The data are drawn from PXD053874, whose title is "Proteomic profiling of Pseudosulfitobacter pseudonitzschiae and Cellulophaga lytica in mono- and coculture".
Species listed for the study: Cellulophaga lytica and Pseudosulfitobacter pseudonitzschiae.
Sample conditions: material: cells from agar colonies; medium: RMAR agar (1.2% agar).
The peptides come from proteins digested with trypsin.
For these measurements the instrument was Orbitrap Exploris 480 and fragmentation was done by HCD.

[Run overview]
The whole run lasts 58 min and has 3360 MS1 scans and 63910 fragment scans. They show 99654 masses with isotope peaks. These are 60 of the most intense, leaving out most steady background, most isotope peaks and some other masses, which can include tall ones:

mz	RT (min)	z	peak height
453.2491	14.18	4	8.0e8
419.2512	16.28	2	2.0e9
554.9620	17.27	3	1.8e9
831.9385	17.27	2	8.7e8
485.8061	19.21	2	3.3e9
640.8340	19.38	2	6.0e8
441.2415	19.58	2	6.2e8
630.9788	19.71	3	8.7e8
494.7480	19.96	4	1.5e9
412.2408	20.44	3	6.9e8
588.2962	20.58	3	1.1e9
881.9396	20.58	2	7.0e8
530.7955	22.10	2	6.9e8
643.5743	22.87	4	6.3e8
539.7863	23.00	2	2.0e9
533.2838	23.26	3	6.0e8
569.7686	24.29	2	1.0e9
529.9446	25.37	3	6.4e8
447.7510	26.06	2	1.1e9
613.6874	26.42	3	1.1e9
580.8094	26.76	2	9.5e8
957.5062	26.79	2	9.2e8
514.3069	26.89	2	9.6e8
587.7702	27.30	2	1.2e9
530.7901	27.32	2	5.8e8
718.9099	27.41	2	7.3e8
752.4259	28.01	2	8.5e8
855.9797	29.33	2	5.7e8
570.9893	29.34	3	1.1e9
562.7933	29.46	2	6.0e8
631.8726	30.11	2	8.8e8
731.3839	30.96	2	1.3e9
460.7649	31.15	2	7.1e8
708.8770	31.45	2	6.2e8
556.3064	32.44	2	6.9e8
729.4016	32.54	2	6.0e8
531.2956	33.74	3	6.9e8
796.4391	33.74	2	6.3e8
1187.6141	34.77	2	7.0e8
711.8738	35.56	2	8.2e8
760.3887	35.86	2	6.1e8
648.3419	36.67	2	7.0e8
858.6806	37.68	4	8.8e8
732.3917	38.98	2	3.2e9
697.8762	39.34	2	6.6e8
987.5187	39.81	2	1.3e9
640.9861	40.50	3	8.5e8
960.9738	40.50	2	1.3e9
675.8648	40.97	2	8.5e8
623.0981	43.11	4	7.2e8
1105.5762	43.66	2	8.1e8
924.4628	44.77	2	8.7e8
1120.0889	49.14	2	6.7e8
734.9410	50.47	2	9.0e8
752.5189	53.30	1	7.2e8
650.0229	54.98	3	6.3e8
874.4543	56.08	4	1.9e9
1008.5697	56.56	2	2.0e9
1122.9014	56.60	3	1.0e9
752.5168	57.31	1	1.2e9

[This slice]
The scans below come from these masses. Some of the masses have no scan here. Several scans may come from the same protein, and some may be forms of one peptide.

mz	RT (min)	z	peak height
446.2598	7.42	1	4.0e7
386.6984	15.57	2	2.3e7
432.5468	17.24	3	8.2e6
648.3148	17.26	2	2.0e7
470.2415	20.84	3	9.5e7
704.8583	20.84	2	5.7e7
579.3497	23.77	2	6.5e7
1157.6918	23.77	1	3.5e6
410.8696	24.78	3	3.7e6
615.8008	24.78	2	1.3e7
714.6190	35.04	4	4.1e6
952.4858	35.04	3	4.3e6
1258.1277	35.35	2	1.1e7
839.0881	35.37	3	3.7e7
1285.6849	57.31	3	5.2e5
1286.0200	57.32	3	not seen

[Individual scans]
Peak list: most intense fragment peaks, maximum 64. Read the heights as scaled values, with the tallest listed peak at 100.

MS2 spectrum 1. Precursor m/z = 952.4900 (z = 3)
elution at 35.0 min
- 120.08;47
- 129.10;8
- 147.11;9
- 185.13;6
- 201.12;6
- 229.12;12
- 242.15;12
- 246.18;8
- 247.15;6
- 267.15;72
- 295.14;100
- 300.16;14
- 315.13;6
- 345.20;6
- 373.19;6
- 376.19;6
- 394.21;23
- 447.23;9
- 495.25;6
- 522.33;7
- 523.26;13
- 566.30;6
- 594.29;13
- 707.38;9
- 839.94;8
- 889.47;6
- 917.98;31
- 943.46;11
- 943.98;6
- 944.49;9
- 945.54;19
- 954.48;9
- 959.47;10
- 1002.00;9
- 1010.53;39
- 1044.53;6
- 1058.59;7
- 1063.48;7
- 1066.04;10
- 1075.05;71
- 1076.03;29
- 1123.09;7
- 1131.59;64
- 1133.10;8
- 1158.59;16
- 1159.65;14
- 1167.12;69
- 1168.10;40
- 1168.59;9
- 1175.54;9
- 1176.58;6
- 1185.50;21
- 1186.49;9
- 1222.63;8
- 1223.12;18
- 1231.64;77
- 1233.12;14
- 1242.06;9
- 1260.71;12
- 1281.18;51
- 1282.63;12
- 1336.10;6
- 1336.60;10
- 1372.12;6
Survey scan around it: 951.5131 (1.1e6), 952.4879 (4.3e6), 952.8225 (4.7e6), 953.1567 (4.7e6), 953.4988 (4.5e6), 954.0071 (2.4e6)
Ion assignments:
120.08 F immonium
129.10 y1-H2O
147.11 y1
185.13 internal AL
201.12 internal VE-CO
229.12 internal VE
246.18 y2
247.15 internal FV
267.15 a2
295.14 b2
300.16 internal VEA
315.13 internal ENA
376.19 internal FVE
394.21 b3
447.23 internal FVEA
522.33 y4
523.26 b4
566.30 a5
594.29 b5
707.38 b6
839.94 y13^2
889.47 y14^2
917.98 y15^2
944.49 y16-H2O^2
1002.00 y17-NH3^2
1010.53 y17^2
1066.04 y18-H2O^2
1075.05 y18^2
1123.09 y19-NH3^2
1131.59 y19^2
1158.59 y20-NH3^2
1167.12 y20^2
1222.63 y21-H2O^2
1223.12 y21-NH3^2
1231.64 y21^2
1281.18 y22^2
Best candidate: FFVEALENAGVVEQEKEREEYIVK, probability 99%
From: Multifunctional fusion protein (fabZ, F0RCQ3)

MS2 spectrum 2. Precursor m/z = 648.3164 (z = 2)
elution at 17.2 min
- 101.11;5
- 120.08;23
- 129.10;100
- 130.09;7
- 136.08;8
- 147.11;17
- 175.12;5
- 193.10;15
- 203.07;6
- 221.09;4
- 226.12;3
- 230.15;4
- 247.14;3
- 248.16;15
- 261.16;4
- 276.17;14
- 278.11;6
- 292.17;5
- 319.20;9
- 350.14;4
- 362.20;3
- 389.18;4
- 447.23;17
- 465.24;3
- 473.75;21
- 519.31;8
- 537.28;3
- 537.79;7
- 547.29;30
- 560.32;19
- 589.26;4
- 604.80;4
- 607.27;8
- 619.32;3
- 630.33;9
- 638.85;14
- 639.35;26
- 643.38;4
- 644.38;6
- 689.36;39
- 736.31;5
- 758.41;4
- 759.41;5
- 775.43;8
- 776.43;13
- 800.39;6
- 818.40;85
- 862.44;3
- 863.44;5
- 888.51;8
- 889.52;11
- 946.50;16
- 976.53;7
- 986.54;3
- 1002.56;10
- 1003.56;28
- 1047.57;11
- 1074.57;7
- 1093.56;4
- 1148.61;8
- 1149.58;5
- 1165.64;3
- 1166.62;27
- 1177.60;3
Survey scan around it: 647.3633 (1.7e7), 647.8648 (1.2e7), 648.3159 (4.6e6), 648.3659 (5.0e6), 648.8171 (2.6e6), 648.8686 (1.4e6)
Ion assignments:
101.11 K immonium
120.08 F immonium
175.12 y1
203.07 b2
350.14 b3
447.23 y4
465.24 y8-NH3^2
473.75 y8^2
547.29 y9^2
560.32 y5
589.26 b5-H2O
604.80 y10^2
607.27 b5
689.36 y6
736.31 b6
800.39 y7-H2O
818.40 y7
946.50 y8
1093.56 y9
Best candidate: SDFKEEISNAR, probability 99%
From: Multifunctional fusion protein (fabZ, F0RCQ3)

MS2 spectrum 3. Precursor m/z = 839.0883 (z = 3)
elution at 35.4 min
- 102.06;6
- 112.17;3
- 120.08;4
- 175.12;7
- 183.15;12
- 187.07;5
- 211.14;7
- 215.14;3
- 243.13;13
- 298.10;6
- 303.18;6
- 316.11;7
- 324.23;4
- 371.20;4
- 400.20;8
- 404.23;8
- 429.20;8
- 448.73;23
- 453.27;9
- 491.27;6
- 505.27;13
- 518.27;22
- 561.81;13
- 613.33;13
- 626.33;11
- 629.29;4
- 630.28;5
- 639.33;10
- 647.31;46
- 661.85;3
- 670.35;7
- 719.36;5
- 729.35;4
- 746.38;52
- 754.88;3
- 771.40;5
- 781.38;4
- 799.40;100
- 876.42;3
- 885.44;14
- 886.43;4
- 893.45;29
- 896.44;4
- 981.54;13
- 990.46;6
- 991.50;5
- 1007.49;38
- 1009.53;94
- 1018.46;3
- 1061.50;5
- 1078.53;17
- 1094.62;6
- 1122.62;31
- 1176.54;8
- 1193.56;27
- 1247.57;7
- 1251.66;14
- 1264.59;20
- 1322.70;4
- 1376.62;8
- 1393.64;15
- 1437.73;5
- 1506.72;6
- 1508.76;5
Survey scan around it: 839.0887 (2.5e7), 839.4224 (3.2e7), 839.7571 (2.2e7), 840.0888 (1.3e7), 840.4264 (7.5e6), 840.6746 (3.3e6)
Ion assignments:
102.06 E immonium
120.08 b2-NH3^2
175.12 y1
183.15 internal PI-CO
187.07 internal EG
211.14 internal PI
215.14 internal LE-CO
243.13 internal LE
298.10 internal EGE-H2O
303.18 y2
316.11 internal EGE
324.23 internal PII
371.20 b3
400.20 b7^2
404.23 y3
429.20 internal LEGE
448.73 b8^2
453.27 internal EPII
505.27 b9^2
518.27 y4
561.81 b10^2
613.33 b5
626.33 b11^2
629.29 y5-H2O
630.28 y5-NH3
639.33 internal PIIEAD
647.31 y5
661.85 b12^2
670.35 b6
719.36 b13^2
729.35 y6-NH3
746.38 y6
754.88 b14^2
771.40 a7
781.38 b7-H2O
799.40 b7
876.42 y7-NH3
885.44 b16^2
893.45 y7
896.44 b8
981.54 a9
990.46 y8-NH3
1007.49 y8
1009.53 b9
1061.50 y9-NH3
1078.53 y9
1094.62 a10
1122.62 b10
1176.54 y10-NH3
1193.56 y10
1247.57 y11-NH3
1251.66 b11
1264.59 y11
1322.70 b12
1376.62 y12-NH3
1393.64 y12
1437.73 b13
1506.72 y13
1508.76 b14
Best candidate: RVDLEGEPIIEADANFVENTQR, probability 99%
From: Multifunctional fusion protein (fabZ, F0RCQ3)

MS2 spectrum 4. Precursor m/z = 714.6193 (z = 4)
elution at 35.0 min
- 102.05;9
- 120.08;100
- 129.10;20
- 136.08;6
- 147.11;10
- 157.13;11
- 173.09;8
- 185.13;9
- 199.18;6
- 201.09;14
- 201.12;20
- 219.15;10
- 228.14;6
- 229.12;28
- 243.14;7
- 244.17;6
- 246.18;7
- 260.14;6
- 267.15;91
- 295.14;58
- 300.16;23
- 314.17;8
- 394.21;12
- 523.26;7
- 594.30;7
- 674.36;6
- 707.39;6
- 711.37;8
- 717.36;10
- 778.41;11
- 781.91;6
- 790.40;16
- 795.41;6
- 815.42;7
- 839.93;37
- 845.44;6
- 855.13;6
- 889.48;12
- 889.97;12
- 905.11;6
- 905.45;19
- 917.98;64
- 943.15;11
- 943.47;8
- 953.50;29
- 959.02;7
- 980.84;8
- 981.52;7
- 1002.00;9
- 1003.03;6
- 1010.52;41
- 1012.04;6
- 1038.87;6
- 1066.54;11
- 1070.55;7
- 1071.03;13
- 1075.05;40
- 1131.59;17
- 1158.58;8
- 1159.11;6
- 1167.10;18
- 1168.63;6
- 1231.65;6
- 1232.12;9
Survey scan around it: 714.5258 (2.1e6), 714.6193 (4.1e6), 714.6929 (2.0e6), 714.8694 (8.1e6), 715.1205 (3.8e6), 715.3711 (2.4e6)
Same neutral mass as scan 1, in a different charge state and at about the same time. Recurring here: scan 1's y2, y13^2, y14^2, y15^2, y17^2, y18^2, y19^2 and y20^2.
Ion assignments:
102.05 E immonium
120.08 F immonium
129.10 y1-H2O
136.08 Y immonium
147.11 y1
157.13 internal AL-CO
173.09 internal EA-CO
185.13 internal AL
201.09 internal EA
201.12 internal VE-CO
228.14 internal AGV
229.12 internal VE
243.14 internal LE
246.18 y2
267.15 a2
295.14 b2
300.16 internal VEA
314.17 internal EAL
394.21 b3
523.26 b4
594.30 b5
707.39 b6
717.36 y11-NH3^2
778.41 y20^3
790.40 y12^2
839.93 y13^2
889.48 y14^2
917.98 y15^2
953.50 y16^2
1002.00 y17-NH3^2
1010.52 y17^2
1066.54 y18-NH3^2
1075.05 y18^2
1131.59 y19^2
1158.58 y20-NH3^2
1167.10 y20^2
Best candidate: FFVEALENAGVVEQEKEREEYIVK, probability 99%
From: Multifunctional fusion protein (fabZ, F0RCQ3)

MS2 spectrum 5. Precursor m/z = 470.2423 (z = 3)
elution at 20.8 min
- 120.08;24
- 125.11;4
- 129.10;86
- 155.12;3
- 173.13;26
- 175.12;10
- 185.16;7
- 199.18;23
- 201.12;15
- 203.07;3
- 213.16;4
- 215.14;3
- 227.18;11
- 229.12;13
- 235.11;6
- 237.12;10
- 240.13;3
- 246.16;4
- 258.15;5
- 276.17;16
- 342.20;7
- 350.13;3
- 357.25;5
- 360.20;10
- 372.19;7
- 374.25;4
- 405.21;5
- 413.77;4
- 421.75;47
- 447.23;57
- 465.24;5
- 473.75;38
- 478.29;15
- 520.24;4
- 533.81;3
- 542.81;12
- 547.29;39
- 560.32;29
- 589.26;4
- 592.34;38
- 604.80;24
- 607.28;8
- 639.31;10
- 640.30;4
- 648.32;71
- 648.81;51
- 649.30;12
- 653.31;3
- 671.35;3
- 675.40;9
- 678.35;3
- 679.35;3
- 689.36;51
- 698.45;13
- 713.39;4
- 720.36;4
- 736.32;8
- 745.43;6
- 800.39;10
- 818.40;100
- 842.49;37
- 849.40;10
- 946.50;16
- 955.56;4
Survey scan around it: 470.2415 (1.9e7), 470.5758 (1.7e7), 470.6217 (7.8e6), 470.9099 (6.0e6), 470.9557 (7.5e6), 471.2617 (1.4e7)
Compared with scan 2, this peptide measures about 113.09 Da heavier. Shared peaks include scan 2's y4, y5, y6, y7, y8, y8^2, y9^2 and y10^2. Moved by the same mass: that scan's b5 to 720.36 (b6 here), b6 to 849.40 (b7 here).
Ion assignments:
120.08 F immonium
173.13 a2
175.12 y1
201.12 b2
203.07 internal SD
240.13 internal KE-H2O
246.16 y2
258.15 internal KE
276.17 internal FK
350.13 internal SDF
360.20 y3
405.21 internal FKE
447.23 y4
465.24 y8-NH3^2
473.75 y8^2
520.24 internal DFKE
547.29 y9^2
560.32 y5
604.80 y10^2
639.31 y11-H2O^2
648.32 y11^2
671.35 y6-H2O
689.36 y6
720.36 b6
800.39 y7-H2O
818.40 y7
849.40 b7
946.50 y8
Best candidate: LSDFKEEISNAR, probability 99%
From: Multifunctional fusion protein (fabZ, F0RCQ3)

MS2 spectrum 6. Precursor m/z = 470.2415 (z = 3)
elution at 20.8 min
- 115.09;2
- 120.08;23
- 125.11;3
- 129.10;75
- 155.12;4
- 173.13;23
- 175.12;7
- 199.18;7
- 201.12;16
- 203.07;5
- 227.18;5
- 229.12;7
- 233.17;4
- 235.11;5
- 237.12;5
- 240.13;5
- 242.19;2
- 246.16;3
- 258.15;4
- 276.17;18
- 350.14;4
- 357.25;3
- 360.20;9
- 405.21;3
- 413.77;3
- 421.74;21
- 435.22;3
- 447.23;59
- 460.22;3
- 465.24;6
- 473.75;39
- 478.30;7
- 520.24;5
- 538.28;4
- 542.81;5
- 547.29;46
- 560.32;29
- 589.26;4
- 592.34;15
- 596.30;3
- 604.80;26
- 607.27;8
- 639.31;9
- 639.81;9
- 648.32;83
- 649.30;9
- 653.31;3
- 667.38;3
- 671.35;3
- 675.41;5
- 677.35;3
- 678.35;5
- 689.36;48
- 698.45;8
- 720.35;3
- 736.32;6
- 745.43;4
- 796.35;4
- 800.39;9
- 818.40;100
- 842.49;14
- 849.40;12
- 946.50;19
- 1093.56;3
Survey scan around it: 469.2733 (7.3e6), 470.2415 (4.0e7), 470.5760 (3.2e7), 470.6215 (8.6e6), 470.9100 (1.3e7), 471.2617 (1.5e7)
The same precursor as scan 5 and at about the same time. Recurring here: scan 5's y5, y6, y7, y8, y8^2, y9^2, y10^2 and y11^2.
Ion assignments:
120.08 F immonium
173.13 a2
175.12 y1
201.12 b2
203.07 internal SD
240.13 internal KE-H2O
246.16 y2
258.15 internal KE
276.17 internal FK
350.14 internal SDF
360.20 y3
405.21 internal FKE
447.23 y4
465.24 y8-NH3^2
473.75 y8^2
520.24 internal DFKE
538.28 y9-H2O^2
547.29 y9^2
560.32 y5
604.80 y10^2
639.31 y11-H2O^2
639.81 y11-H2O^2 M+1
648.32 y11^2
671.35 y6-H2O
689.36 y6
720.35 b6
800.39 y7-H2O
818.40 y7
849.40 b7
946.50 y8
1093.56 y9
Best candidate: LSDFKEEISNAR, probability 99%
From: Multifunctional fusion protein (fabZ, F0RCQ3)

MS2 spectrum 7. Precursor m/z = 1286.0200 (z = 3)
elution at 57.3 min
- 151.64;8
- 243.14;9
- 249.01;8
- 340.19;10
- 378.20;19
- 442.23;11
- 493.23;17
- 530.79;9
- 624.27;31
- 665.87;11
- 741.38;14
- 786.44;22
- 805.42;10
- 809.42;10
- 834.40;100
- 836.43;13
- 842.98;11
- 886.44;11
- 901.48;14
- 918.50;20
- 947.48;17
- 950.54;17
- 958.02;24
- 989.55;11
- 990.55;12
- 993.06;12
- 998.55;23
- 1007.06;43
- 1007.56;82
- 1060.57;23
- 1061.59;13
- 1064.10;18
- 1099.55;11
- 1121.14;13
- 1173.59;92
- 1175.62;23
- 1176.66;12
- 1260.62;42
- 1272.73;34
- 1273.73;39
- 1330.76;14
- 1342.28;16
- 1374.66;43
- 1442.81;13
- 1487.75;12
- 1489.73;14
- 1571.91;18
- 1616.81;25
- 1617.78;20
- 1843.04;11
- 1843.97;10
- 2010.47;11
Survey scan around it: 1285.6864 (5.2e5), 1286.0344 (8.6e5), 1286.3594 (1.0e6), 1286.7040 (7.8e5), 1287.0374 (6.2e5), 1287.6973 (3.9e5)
Ion assignments:
243.14 internal LE
340.19 internal PEL
378.20 y4
493.23 y5
530.79 b10^2
624.27 y6
786.44 b15^2
805.42 b7
834.40 y8
842.98 b16^2
901.48 b8-NH3
918.50 b8
947.48 y9
958.02 b18^2
989.55 b9
990.55 b9 M+1
998.55 b19-H2O^2
1007.56 b19^2
1060.57 b10
1064.10 b20^2
1173.59 y11
1176.66 b22-NH3^2
1260.62 y12
1272.73 b12
1273.73 b12 M+1
1374.66 y13
1442.81 b14
1487.75 y14
1571.91 b15
1616.81 y15
Best candidate: IQTPEHVLAALVGLEIDN(+0.98)VLIELNSPELPIMDGSSK, probability 85%; else IQTPEHVLAALVGLEIDNVLIELNSPELPIMDGSSK picked at isotope +1, probability 5%
The extra dalton could be deamidation or an isotope peak.
From: Multifunctional fusion protein (fabZ, F0RCQ3)

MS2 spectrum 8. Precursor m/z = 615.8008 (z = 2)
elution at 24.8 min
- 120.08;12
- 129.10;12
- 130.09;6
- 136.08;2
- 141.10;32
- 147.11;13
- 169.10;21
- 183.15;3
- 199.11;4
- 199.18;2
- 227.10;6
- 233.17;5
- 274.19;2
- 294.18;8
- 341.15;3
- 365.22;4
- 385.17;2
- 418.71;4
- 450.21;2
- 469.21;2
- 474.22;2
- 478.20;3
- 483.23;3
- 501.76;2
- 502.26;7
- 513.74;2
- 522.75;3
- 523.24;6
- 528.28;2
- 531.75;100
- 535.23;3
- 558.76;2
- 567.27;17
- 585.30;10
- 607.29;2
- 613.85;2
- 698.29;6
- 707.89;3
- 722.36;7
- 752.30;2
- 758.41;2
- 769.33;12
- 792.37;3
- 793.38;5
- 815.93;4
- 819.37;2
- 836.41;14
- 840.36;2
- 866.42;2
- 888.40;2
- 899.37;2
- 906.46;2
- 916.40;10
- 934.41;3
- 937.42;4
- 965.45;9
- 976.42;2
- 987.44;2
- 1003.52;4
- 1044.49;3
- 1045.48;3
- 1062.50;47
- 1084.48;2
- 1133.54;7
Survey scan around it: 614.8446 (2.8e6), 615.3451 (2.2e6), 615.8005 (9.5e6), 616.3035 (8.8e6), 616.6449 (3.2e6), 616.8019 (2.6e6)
Ion assignments:
120.08 F immonium
129.10 y1-H2O
130.09 y1-NH3
136.08 Y immonium
141.10 a2
147.11 y1
169.10 b2
199.11 internal PE-CO
227.10 internal PE
294.18 y2
341.15 internal PEN
365.22 y3
418.71 y7^2
469.21 b9^2
474.22 y8-H2O^2
478.20 internal PENH
483.23 y8^2
522.75 y9-H2O^2
523.24 y9-NH3^2
528.28 y4
531.75 y9^2
535.23 internal PENHG
558.76 y10-NH3^2
567.27 y10^2
585.30 y5
607.29 precursor-NH3^2
698.29 internal PENHGY
722.36 y6
836.41 y7
937.42 b9
965.45 y8
1044.49 y9-H2O
1045.48 y9-NH3
1062.50 y9
1084.48 b10
1133.54 y10
Best candidate: PAPENHGYAFK, probability 99%
From: Multifunctional fusion protein (fabZ, F0RCQ3)

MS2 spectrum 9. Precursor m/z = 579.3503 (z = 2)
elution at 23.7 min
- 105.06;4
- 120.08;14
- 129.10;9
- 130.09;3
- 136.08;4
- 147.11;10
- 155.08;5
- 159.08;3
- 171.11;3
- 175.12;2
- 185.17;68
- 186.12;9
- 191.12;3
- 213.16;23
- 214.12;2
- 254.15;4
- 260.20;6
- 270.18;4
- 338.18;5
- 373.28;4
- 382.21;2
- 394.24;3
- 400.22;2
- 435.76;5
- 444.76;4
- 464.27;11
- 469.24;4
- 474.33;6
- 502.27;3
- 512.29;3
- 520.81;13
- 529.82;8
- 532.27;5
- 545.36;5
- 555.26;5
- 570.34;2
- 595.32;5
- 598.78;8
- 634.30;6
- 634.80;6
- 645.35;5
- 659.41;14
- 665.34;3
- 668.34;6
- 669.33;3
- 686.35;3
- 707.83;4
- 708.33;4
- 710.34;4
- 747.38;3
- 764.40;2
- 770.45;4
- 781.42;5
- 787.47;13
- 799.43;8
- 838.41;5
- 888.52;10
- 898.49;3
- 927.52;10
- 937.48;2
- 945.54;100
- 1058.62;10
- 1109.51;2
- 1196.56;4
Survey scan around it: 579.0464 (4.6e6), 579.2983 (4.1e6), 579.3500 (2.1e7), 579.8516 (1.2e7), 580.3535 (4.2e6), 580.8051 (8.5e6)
Ion assignments:
129.10 y1-H2O
130.09 y1-NH3
147.11 y1
159.08 internal GT
171.11 internal LG
185.17 a2
213.16 b2
260.20 y2
270.18 b3
373.28 y3
394.24 y7^2
400.22 internal LGTQ
435.76 y8-H2O^2
444.76 y8^2
464.27 y9-H2O^2
474.33 y4
520.81 y10-H2O^2
529.82 y10^2
545.36 y5
570.34 precursor-H2O^2
595.32 b6-H2O
659.41 y6
770.45 y7-NH3
787.47 y7
888.52 y8
898.49 b9
927.52 y9-H2O
945.54 y9
1058.62 y10
Best candidate: VLGTQNATLLK, probability 99%
From: Multifunctional fusion protein (fabZ, F0RCQ3)
Likely also present: STKTNIPGVFASGDVQDKEYR/4 at m/z 578.80, with y1 175.12, y2 338.18, b5 532.27, b6 645.35, y5 710.34, b8 799.43, y6 838.41, y10 1196.56

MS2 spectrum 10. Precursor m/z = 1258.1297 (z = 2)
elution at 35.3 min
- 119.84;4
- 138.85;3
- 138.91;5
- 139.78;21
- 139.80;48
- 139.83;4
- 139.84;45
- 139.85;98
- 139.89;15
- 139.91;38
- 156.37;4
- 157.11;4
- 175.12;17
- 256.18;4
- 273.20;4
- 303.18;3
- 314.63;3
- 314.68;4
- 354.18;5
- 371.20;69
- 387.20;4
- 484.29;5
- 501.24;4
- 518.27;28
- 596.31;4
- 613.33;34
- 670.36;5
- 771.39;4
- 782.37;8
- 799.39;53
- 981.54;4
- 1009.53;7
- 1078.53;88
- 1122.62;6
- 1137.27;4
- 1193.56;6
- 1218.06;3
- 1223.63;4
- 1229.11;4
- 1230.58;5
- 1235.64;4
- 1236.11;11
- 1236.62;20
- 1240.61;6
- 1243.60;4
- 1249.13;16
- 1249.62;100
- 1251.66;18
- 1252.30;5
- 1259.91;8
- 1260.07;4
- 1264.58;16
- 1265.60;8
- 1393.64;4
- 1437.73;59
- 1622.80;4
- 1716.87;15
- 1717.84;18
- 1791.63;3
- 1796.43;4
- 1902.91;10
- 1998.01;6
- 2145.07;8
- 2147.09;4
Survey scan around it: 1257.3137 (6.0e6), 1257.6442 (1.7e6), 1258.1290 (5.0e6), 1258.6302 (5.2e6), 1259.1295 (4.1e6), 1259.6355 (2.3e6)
Same neutral mass as scan 3, in a different charge state and at about the same time. The peaks in common include that scan's b13, y1, y2, y4, y9, y10, y11 and y12.
Ion assignments:
157.11 y1-H2O
175.12 y1
256.18 b2
303.18 y2
354.18 b3-NH3
371.20 b3
387.20 y3-NH3
484.29 b4
501.24 y4-NH3
518.27 y4
596.31 b5-NH3
613.33 b5
670.36 b6
782.37 b7-NH3
799.39 b7
981.54 a9
1009.53 b9
1078.53 y9
1122.62 b10
1193.56 y10
1249.13 precursor-H2O^2
1249.62 precursor-NH3^2
1251.66 b11
1264.58 y11
1393.64 y12
1437.73 b13
1622.80 b15
1716.87 y15
1902.91 y17
1998.01 b18
2145.07 y19
Best candidate: RVDLEGEPIIEADANFVENTQR, probability 99%
From: Multifunctional fusion protein (fabZ, F0RCQ3)

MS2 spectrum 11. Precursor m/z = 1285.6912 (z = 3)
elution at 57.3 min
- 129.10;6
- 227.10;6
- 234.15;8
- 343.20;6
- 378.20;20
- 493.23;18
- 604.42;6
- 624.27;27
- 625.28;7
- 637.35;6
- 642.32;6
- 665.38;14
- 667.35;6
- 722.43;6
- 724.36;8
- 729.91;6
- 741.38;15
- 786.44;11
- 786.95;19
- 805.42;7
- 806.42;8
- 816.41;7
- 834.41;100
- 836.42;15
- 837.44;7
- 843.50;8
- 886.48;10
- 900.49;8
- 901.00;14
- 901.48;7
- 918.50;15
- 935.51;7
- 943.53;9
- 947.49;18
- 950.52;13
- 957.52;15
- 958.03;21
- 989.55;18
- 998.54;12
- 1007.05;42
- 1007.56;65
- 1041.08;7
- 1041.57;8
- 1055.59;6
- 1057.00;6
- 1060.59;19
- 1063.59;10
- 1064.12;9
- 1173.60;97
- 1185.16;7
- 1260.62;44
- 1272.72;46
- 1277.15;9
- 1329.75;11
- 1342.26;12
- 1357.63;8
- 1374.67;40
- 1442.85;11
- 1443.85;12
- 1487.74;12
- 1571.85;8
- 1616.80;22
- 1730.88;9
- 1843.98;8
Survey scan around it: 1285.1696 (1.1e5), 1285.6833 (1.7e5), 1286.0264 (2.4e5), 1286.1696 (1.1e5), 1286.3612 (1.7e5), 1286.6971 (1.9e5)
Against scan 7, the neutral mass is about 0.99 Da lighter. Recurring here: that scan's y6, y8, y9, y11, y12, y13, y14 and y15. Shifted by that mass, divided by the ion's charge: that scan's b18^2 to 957.52, b19^2 to 1007.05, b20^2 to 1063.59.
Ion assignments:
129.10 y1-H2O
227.10 internal PE
234.15 y2
343.20 b3
378.20 y4
493.23 y5
624.27 y6
665.38 b13^2
786.44 b15^2
805.42 b7
816.41 y8-H2O
834.41 y8
900.49 b17^2
901.00 b17^2 M+1
901.48 b8-NH3
918.50 b8
947.49 y9
957.52 b18^2
958.03 b18^2 M+1
989.55 b9
998.54 b19-NH3^2
1007.05 b19^2
1007.56 b19^2 M+1
1060.59 b10
1063.59 b20^2
1173.60 y11
1260.62 y12
1272.72 b12
1329.75 b13
1357.63 y13-NH3
1374.67 y13
1442.85 b14
1443.85 b14 M+1
1487.74 y14
1571.85 b15
1616.80 y15
Best candidate: IQTPEHVLAALVGLEIDNVLIELNSPELPIMDGSSK, probability 99%
From: Multifunctional fusion protein (fabZ, F0RCQ3)

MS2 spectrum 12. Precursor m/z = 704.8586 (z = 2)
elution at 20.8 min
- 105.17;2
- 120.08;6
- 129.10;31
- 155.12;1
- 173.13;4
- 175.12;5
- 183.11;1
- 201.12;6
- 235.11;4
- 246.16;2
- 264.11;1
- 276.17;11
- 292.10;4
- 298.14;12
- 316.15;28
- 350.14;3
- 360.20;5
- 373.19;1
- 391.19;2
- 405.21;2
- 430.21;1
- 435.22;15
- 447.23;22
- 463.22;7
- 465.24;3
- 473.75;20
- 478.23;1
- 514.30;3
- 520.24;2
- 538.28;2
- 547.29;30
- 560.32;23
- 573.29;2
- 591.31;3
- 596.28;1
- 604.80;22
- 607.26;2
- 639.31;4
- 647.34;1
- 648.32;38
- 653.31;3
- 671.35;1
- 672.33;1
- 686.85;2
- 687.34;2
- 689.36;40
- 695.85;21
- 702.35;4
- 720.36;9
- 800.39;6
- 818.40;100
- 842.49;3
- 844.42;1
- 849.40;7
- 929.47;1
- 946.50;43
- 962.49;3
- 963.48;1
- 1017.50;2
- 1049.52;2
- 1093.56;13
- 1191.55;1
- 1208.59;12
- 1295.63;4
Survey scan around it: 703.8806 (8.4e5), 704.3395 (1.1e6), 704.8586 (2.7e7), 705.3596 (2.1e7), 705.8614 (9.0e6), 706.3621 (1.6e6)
Same neutral mass as scan 6, in a different charge state and at about the same time. Recurring here: that scan's y6, y7, y8, y8^2, y9, y9^2, y10^2 and y11^2.
Ion assignments:
120.08 F immonium
173.13 a2
175.12 y1
183.11 b2-H2O
201.12 b2
246.16 y2
276.17 internal FK
298.14 b3-H2O
316.15 b3
350.14 internal SDF
360.20 y3
405.21 internal FKE
430.21 y4-NH3
435.22 a4
447.23 y4
463.22 b4
465.24 y8-NH3^2
473.75 y8^2
478.23 internal SDFK
520.24 internal DFKE
538.28 y9-H2O^2
547.29 y9^2
560.32 y5
591.31 b5
596.28 y10-NH3^2
604.80 y10^2
639.31 y11-H2O^2
648.32 y11^2
671.35 y6-H2O
672.33 y6-NH3
689.36 y6
695.85 precursor-H2O^2
702.35 b6-H2O
720.36 b6
800.39 y7-H2O
818.40 y7
849.40 b7
929.47 y8-NH3
946.50 y8
962.49 b8
1049.52 b9
1093.56 y9
1208.59 y10
1295.63 y11
Best candidate: LSDFKEEISNAR, probability 99%
From: Multifunctional fusion protein (fabZ, F0RCQ3)

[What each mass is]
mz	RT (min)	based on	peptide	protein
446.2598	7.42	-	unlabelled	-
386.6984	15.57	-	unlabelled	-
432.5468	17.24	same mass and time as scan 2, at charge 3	SDFKEEISNAR	fabZ
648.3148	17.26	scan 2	SDFKEEISNAR	fabZ
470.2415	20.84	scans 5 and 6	LSDFKEEISNAR	fabZ
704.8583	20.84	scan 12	LSDFKEEISNAR	fabZ
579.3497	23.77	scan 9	VLGTQNATLLK	fabZ
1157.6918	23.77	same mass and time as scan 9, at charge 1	VLGTQNATLLK	fabZ
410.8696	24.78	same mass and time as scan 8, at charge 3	PAPENHGYAFK	fabZ
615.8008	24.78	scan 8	PAPENHGYAFK	fabZ
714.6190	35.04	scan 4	FFVEALENAGVVEQEKEREEYIVK	fabZ
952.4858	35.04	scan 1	FFVEALENAGVVEQEKEREEYIVK	fabZ
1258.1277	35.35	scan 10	RVDLEGEPIIEADANFVENTQR	fabZ
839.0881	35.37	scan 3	RVDLEGEPIIEADANFVENTQR	fabZ
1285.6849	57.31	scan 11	IQTPEHVLAALVGLEIDNVLIELNSPELPIMDGSSK	fabZ
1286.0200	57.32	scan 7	IQTPEHVLAALVGLEIDN(+0.98)VLIELNSPELPIMDGSSK	fabZ

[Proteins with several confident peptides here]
- Scans 1, 2, 3, 4, 5, 6, 7, 8, 9, 10, 11 and 12: 7 peptides of Multifunctional fusion protein (fabZ, F0RCQ3). These scans cover residues 35-67, 78-137 and 171-193 of its 467 residues.